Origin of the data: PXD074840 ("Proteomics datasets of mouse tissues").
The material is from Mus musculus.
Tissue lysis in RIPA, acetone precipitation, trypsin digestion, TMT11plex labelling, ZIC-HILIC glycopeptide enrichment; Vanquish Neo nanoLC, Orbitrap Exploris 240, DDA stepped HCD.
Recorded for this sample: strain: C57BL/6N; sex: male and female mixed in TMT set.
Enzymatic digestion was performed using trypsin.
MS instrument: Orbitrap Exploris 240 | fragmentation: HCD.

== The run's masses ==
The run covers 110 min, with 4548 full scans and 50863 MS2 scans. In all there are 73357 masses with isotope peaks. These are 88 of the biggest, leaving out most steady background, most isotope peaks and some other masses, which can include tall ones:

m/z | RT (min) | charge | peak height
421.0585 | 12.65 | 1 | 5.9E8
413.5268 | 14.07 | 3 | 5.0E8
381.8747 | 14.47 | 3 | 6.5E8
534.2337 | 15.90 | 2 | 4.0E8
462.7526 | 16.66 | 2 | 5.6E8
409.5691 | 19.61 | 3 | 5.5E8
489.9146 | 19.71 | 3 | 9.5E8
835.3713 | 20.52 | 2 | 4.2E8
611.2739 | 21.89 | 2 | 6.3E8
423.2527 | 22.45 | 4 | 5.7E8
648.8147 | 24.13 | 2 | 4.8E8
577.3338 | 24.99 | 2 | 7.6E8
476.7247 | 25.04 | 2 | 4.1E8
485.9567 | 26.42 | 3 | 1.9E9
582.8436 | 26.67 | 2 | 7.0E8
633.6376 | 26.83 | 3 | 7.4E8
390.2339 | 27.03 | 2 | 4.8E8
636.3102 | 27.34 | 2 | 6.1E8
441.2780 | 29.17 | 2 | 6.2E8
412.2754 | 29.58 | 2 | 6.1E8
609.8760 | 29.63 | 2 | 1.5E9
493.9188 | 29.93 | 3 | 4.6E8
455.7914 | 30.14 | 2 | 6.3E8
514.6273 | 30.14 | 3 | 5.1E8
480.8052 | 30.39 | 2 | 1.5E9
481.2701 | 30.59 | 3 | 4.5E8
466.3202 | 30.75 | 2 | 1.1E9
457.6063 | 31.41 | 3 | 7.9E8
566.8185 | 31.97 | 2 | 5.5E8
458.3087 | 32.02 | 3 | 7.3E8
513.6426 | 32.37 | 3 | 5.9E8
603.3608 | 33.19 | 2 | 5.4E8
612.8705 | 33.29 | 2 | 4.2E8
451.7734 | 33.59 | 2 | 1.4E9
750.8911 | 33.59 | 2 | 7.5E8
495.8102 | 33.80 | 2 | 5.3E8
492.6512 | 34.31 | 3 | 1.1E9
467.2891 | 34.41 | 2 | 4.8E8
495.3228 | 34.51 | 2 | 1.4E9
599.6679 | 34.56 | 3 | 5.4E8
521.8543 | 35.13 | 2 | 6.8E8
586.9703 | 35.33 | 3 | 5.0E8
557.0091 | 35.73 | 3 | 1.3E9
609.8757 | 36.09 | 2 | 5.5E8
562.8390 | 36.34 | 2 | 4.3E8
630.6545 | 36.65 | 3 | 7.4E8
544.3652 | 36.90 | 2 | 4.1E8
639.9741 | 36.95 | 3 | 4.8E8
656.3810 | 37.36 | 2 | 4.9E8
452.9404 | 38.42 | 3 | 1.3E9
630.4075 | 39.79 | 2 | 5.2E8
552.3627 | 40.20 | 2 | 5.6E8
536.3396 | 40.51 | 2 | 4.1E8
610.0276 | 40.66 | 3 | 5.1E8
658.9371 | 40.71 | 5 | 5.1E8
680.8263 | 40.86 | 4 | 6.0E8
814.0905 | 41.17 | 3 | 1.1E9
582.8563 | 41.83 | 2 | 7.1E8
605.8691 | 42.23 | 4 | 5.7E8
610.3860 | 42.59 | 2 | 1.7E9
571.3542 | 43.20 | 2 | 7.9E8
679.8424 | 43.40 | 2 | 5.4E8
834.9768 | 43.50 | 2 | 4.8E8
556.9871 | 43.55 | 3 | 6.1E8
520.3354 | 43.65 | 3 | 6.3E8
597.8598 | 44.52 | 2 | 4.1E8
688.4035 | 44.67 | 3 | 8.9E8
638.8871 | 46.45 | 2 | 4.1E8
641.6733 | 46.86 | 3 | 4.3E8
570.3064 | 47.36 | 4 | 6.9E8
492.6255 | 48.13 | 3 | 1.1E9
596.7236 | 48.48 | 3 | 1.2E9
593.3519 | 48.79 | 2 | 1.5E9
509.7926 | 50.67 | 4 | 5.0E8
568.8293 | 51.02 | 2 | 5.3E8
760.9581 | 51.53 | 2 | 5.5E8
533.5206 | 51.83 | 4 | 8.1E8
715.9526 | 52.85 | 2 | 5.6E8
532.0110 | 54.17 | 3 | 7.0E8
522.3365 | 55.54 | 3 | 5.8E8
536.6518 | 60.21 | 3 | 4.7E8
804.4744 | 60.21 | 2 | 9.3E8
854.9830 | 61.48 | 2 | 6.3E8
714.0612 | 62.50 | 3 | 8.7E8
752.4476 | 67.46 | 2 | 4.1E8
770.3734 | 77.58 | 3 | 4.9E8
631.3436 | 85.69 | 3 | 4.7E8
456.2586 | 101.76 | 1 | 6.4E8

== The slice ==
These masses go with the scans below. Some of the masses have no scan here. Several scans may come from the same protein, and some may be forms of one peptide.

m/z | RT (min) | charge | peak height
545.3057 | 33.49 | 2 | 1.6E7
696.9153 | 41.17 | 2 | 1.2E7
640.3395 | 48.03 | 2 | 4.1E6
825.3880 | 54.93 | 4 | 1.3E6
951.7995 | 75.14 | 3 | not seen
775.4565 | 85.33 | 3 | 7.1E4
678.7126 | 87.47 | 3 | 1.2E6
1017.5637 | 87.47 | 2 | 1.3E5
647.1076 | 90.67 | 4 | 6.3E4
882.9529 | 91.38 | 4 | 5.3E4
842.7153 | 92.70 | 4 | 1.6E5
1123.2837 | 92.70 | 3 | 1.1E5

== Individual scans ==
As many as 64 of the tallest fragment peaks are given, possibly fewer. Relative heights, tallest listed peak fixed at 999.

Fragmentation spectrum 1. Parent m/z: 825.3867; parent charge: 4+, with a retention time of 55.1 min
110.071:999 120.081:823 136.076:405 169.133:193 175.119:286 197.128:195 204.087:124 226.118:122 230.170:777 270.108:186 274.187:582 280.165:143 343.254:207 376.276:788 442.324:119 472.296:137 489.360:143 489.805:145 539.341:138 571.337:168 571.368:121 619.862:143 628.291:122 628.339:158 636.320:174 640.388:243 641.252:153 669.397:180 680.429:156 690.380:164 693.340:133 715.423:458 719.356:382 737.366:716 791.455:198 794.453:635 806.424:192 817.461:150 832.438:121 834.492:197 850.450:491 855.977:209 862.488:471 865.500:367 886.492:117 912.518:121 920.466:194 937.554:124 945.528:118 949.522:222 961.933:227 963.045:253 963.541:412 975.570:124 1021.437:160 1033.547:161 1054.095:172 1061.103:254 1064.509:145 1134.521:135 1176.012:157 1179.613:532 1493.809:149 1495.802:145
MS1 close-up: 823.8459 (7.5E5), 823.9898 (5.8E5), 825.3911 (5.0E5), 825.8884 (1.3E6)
Peak assignments:
- 175.12: y1
- 274.19: y2
- 1021.44: y8
- 1134.52: y9
- 636.32: b4
- 737.37: b5
- 850.45: b6
- 949.52: b7
- 719.36: b5-H2O
- 832.44: b6-H2O
- 270.11: internal PGD
- 110.07: immonium H
- 120.08: immonium F
- 136.08: immonium Y
- 230.17: tag ion
Best match: (tmt)-YDGATIVPGDQGADYQHFIQQC(cam)TDDVR (good, 90%)

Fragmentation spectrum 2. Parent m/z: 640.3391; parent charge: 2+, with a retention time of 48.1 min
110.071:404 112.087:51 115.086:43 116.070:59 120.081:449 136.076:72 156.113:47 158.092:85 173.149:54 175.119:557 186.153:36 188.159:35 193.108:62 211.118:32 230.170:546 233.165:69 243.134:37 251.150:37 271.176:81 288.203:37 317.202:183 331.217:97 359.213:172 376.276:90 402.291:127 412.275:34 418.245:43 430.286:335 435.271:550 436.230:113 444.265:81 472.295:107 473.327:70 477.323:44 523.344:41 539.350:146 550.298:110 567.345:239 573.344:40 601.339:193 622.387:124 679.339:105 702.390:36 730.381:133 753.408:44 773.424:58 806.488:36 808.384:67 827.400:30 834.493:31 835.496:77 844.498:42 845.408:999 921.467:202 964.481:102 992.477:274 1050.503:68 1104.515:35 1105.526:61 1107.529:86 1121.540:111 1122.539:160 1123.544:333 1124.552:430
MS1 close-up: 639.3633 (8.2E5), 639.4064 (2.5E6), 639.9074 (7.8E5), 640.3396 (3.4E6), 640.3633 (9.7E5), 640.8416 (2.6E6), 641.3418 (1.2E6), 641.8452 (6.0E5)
Peak assignments:
- 175.12: y1
- 288.20: y2
- 435.27: y3
- 550.30: y4
- 679.34: y5
- 808.38: y6
- 921.47: y7
- 359.21: b1
- 472.30: b2
- 601.34: b3
- 730.38: b4
- 845.41: b5
- 992.48: b6
- 158.09: y1-NH3
- 271.18: y2-NH3
- 418.25: y3-NH3
- 827.40: b5-H2O
- 331.22: a1
- 573.34: a3
- 702.39: a4
- 964.48: a6
- 243.13: internal LE
- 112.09: immonium R-NH3
- 120.08: immonium F
- 230.17: tag ion
Best match: (tmt)-ELEEDFIR (firm, 99%)

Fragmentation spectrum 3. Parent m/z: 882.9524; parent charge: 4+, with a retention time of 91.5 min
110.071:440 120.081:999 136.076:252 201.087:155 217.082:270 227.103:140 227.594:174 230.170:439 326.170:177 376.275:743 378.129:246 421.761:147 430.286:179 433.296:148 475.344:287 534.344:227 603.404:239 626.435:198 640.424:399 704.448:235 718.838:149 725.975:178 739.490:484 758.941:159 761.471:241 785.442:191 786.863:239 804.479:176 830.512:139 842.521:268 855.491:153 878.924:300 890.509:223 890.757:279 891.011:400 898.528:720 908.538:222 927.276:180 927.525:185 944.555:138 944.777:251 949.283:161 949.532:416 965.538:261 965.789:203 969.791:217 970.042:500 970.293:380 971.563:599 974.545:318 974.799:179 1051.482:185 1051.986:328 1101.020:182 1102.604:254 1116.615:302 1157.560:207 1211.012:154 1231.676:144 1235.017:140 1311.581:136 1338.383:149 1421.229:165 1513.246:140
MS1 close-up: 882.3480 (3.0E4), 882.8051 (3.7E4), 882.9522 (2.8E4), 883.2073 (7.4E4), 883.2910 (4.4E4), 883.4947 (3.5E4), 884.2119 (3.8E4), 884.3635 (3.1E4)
Peak assignments:
- 786.86: y12++
- 878.92: y14++
- 1051.48: y17++
- 1101.02: y18++
- 1157.56: y19++
- 842.52: b6
- 971.56: b7
- 1102.60: b8
- 110.07: immonium H
- 136.08: immonium Y
- 230.17: tag ion
- 1051.99: y17++ M+1
Best match: (tmt)-LGISLEEMLLVTEDALHPEPYSREEIC(cam)R (good, 90%)

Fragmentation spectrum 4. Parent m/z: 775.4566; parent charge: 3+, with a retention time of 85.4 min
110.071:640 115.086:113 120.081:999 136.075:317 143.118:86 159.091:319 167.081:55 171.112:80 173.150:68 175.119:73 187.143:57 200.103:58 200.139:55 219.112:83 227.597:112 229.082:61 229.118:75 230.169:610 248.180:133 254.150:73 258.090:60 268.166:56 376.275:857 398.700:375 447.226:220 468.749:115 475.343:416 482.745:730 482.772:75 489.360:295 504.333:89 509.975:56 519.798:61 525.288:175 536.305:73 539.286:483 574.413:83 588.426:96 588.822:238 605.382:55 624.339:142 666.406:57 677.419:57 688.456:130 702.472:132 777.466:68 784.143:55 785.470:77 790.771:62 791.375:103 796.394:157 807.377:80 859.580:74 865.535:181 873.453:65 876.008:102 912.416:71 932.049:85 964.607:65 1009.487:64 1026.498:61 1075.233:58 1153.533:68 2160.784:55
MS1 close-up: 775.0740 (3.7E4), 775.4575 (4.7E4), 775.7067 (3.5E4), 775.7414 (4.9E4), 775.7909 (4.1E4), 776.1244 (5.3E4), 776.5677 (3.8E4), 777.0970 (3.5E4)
Peak assignments:
- 376.28: y1
- 489.36: y2
- 588.43: y3
- 702.47: y4
- 865.54: y5
- 964.61: y6
- 796.39: b4
- 398.70: b4++
- 447.23: b5++
- 482.75: b6++
- 539.29: b7++
- 588.82: b8++
- 624.34: b9++
- 143.12: internal VA-CO
- 171.11: internal VA
- 110.07: immonium H
- 136.08: immonium Y
- 159.09: immonium W
- 230.17: tag ion
Best match: (tmt)-EHWNPAIVALVYNVLK(tmt) (firm, 99%)

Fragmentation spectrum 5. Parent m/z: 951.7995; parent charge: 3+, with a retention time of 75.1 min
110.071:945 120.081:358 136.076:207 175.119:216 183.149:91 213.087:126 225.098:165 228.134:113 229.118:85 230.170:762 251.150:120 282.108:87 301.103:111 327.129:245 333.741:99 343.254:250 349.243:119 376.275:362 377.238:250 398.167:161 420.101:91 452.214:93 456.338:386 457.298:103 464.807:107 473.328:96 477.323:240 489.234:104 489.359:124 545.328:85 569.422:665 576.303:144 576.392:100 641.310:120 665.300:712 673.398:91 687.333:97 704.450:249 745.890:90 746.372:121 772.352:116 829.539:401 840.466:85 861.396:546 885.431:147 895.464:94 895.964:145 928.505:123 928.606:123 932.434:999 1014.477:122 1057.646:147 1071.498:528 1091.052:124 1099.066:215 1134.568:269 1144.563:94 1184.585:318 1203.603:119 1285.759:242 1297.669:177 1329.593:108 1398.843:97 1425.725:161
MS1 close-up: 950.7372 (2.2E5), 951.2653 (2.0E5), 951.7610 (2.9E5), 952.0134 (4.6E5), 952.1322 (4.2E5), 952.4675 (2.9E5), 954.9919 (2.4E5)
Peak assignments:
- 175.12: y1
- 641.31: y5
- 772.35: y6
- 885.43: y7
- 1014.48: y8
- 1071.50: y9
- 1184.59: y10
- 1297.67: y11
- 1425.73: y12
- 457.30: b2
- 746.37: b4
- 861.40: b5
- 932.43: b6
- 1329.59: b10
- 327.13: internal PDN
- 398.17: internal APDN
- 110.07: immonium H
- 230.17: tag ion
Best match: (tmt)-QVC(cam)EDAPDNAVQLLGELMNQSHR (firm, 99%)

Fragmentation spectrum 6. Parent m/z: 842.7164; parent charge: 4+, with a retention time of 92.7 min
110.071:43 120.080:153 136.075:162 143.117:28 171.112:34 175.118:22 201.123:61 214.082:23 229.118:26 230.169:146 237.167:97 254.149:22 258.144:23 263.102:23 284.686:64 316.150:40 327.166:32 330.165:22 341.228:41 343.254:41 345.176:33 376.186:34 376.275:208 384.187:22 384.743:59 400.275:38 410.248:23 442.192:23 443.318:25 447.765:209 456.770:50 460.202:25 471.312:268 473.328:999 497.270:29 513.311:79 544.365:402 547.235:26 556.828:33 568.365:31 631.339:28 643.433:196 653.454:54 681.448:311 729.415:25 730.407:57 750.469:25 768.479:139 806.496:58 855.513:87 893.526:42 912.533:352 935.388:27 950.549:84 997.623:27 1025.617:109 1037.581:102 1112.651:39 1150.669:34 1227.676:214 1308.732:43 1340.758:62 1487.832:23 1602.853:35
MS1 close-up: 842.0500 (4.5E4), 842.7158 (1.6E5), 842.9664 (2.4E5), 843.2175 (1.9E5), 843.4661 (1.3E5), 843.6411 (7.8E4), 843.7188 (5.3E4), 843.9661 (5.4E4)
Peak assignments:
- 376.28: y1
- 473.33: y2
- 237.17: y2++
- 544.37: y3
- 643.43: y4
- 806.50: y5
- 893.53: y6
- 950.55: y7
- 1037.58: y8
- 1150.67: y9
- 1308.73: y11
- 343.25: b1
- 400.28: b2
- 471.31: b3
- 568.37: b4
- 681.45: b5
- 768.48: b6
- 855.51: b7
- 912.53: b8
- 1025.62: b9
- 1112.65: b10
- 1227.68: b11
- 1340.76: b12
- 1487.83: b13
- 1602.85: b14
- 750.47: b6-H2O
- 443.32: a3
- 653.45: a5
- 997.62: a9
- 143.12: internal GL-CO
- 171.11: internal GL
- 201.12: internal IS
- 229.12: internal DL
- 258.14: internal SGL
- 263.10: internal FD
- 316.15: internal LSD
- 330.17: internal DLT
- 345.18: internal ISSG
- 376.19: internal DLF
- 120.08: immonium F
- 136.08: immonium Y
- 230.17: tag ion
Best match: (tmt)-LGAPISSGLSDLFDLTSGVGTLSGSYVAPK(tmt) (firm, 99%)

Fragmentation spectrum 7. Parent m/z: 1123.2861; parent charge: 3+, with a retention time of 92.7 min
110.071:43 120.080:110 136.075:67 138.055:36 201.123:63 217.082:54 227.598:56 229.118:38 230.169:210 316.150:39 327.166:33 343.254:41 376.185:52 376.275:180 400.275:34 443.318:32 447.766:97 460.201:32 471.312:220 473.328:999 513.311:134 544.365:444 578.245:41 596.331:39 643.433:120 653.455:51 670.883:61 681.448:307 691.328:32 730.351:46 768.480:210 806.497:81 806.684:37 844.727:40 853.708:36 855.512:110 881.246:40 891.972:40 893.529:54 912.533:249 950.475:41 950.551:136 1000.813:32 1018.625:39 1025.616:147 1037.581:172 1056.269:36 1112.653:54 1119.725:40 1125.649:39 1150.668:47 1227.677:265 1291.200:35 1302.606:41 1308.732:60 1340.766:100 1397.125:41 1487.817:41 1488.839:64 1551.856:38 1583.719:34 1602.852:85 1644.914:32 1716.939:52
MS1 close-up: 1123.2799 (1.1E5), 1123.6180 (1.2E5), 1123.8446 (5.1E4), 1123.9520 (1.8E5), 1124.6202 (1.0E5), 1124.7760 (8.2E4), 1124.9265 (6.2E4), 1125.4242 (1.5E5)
Same neutral mass as scan 6, in a different charge state and at about the same time. Shared peaks include scan 6's y3, y4, y5, y6, y7, y8, y9 and y11.
Peak assignments:
- 376.28: y1
- 473.33: y2
- 544.37: y3
- 643.43: y4
- 806.50: y5
- 893.53: y6
- 950.55: y7
- 1037.58: y8
- 1150.67: y9
- 1308.73: y11
- 1551.86: y14
- 343.25: b1
- 400.28: b2
- 471.31: b3
- 681.45: b5
- 768.48: b6
- 855.51: b7
- 912.53: b8
- 1025.62: b9
- 1112.65: b10
- 1227.68: b11
- 1340.77: b12
- 1487.82: b13
- 1602.85: b14
- 443.32: a3
- 653.46: a5
- 201.12: internal IS
- 229.12: internal DL
- 316.15: internal LSD
- 376.19: internal DLF
- 120.08: immonium F
- 136.08: immonium Y
- 230.17: tag ion
Best match: (tmt)-LGAPISSGLSDLFDLTSGVGTLSGSYVAPK(tmt) (firm, 99%)

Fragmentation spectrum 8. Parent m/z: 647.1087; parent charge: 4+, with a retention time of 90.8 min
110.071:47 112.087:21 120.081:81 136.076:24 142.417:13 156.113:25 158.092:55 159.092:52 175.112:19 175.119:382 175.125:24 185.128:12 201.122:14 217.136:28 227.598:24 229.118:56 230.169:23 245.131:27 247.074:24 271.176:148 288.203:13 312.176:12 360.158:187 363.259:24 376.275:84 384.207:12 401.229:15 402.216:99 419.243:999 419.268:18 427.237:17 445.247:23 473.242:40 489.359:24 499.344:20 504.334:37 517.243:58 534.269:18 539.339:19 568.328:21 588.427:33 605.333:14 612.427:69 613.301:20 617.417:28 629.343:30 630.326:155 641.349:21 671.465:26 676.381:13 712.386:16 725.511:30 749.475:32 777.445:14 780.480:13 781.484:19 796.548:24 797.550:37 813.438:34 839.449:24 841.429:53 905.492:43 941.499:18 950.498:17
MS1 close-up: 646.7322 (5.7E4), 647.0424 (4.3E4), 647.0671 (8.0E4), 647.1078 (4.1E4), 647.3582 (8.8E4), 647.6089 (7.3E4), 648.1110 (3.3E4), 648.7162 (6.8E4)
Peak assignments:
- 175.12: y1
- 312.18: y2
- 813.44: y7
- 950.50: y8
- 641.35: b3
- 712.39: b4
- 841.43: b5
- 158.09: y1-NH3
- 110.07: immonium H
- 112.09: immonium R-NH3
- 120.08: immonium F
- 136.08: immonium Y
- 230.17: tag ion
Best match: (tmt)-FYTAEVVLALDAIHSMGLIHR (good, 90%)

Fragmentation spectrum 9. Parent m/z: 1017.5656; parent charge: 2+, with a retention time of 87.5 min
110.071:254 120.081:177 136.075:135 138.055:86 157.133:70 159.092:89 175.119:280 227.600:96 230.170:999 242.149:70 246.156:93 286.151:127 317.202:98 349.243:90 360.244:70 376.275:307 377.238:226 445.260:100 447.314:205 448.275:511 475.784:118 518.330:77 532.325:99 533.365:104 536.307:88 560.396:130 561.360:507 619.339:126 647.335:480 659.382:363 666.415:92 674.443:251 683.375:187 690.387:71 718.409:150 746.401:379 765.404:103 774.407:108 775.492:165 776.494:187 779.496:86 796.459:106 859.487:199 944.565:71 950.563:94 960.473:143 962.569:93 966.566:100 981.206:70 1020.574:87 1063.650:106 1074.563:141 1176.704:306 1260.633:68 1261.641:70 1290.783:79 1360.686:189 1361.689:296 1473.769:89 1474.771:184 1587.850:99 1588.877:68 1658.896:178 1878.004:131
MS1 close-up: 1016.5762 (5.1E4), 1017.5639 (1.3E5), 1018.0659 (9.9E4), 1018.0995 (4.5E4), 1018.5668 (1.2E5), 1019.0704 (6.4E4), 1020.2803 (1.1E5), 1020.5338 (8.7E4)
Peak assignments:
- 175.12: y1
- 659.38: y6
- 774.41: y7
- 960.47: y9
- 1360.69: y12
- 1473.77: y13
- 377.24: b1
- 448.28: b2
- 561.36: b3
- 674.44: b4
- 775.49: b5
- 286.15: y2-NH3
- 349.24: a1
- 533.37: a3
- 120.08: immonium F
- 159.09: immonium W
- 230.17: tag ion
- 1361.69: y12 M+1
Best match: (tmt)-FALITWIGEDVSGLQR (firm, 99%)

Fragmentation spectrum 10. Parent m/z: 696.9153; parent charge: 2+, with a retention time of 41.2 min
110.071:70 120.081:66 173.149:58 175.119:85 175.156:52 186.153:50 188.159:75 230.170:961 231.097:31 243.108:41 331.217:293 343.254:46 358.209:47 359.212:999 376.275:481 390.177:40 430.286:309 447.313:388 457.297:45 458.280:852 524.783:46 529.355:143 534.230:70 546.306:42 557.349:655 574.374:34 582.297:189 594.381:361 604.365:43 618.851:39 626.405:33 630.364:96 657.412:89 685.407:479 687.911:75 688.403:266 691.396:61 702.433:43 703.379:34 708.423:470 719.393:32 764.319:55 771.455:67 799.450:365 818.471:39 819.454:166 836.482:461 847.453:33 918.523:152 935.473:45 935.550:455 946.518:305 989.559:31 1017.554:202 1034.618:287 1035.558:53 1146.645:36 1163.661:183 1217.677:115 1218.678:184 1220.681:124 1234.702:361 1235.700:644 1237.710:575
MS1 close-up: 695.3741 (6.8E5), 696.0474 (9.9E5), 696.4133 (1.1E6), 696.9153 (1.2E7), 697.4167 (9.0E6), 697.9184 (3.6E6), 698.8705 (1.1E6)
Peak assignments:
- 376.28: y1
- 447.31: y2
- 594.38: y3
- 708.42: y4
- 836.48: y5
- 935.55: y6
- 1034.62: y7
- 359.21: b1
- 458.28: b2
- 557.35: b3
- 685.41: b4
- 799.45: b5
- 946.52: b6
- 1017.55: b7
- 691.40: y4-NH3
- 819.45: y5-NH3
- 918.52: y6-NH3
- 331.22: a1
- 430.29: a2
- 529.36: a3
- 657.41: a4
- 771.46: a5
- 989.56: a7
- 687.91: parent-H2O++
- 688.40: parent-NH3++
- 243.11: internal QN
- 390.18: internal QNF
- 120.08: immonium F
- 230.17: tag ion
Best match: (tmt)-EVVQNFAK(tmt) (firm, 99%)

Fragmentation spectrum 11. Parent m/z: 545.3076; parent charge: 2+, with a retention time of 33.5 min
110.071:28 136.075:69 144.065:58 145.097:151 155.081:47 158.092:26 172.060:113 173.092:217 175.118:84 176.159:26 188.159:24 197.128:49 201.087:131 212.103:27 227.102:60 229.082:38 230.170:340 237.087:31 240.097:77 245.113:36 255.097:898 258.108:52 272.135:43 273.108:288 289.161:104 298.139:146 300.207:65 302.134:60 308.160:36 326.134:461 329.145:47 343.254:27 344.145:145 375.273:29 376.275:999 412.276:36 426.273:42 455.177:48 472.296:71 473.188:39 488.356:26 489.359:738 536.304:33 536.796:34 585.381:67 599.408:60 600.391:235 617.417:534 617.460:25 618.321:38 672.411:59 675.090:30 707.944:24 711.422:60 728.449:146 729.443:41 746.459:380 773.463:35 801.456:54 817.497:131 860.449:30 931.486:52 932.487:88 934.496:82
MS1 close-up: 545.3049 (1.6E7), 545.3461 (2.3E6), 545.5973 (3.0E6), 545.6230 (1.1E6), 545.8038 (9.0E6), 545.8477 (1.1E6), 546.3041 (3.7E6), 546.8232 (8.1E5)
Peak assignments:
- 175.12: y1
- 289.16: y2
- 618.32: y5
- 343.25: b1
- 472.30: b2
- 585.38: b3
- 672.41: b4
- 801.46: b5
- 158.09: y1-NH3
- 272.14: y2-NH3
- 773.46: a5
- 536.30: parent-H2O++
- 536.80: parent-NH3++
- 230.17: tag ion
Best match: (tmt)-LELSENR (good, 90%)

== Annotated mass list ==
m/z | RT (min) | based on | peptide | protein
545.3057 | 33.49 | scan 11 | (tmt)-LELSENR | Anp32a (or a close relative)
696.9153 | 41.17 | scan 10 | (tmt)-EVVQNFAK(tmt) | Cotl1
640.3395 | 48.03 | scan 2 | (tmt)-ELEEDFIR | Cotl1
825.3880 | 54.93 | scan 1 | (tmt)-YDGATIVPGDQGADYQHFIQQC(cam)TDDVR | Cotl1
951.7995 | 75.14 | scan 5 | (tmt)-QVC(cam)EDAPDNAVQLLGELMNQSHR | Galk2
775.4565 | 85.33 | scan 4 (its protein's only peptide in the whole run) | (tmt)-EHWNPAIVALVYNVLK(tmt) | Ppp2r5e (rests on one peptide)
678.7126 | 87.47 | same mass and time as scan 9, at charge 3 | (tmt)-FALITWIGEDVSGLQR | Cotl1
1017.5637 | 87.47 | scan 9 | (tmt)-FALITWIGEDVSGLQR | Cotl1
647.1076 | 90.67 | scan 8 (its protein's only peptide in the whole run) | (tmt)-FYTAEVVLALDAIHSMGLIHR | Rock2 (rests on one peptide)
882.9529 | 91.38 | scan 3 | (tmt)-LGISLEEMLLVTEDALHPEPYSREEIC(cam)R | Galk2
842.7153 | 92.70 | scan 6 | (tmt)-LGAPISSGLSDLFDLTSGVGTLSGSYVAPK(tmt) | Ap1b1
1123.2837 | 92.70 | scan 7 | (tmt)-LGAPISSGLSDLFDLTSGVGTLSGSYVAPK(tmt) | Ap1b1

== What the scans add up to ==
- Scans 1, 2, 9 and 10: 4 peptides of Coactosin-like protein (Cotl1, Q9CQI6). These scans cover residues 31-57, 76-91, 103-110 and 119-126 of its 142 residues.
- Scans 3 and 5: 2 peptides of N-acetylgalactosamine kinase (Galk2, Q68FH4). These scans cover residues 275-302 and 347-369 of its 458 residues.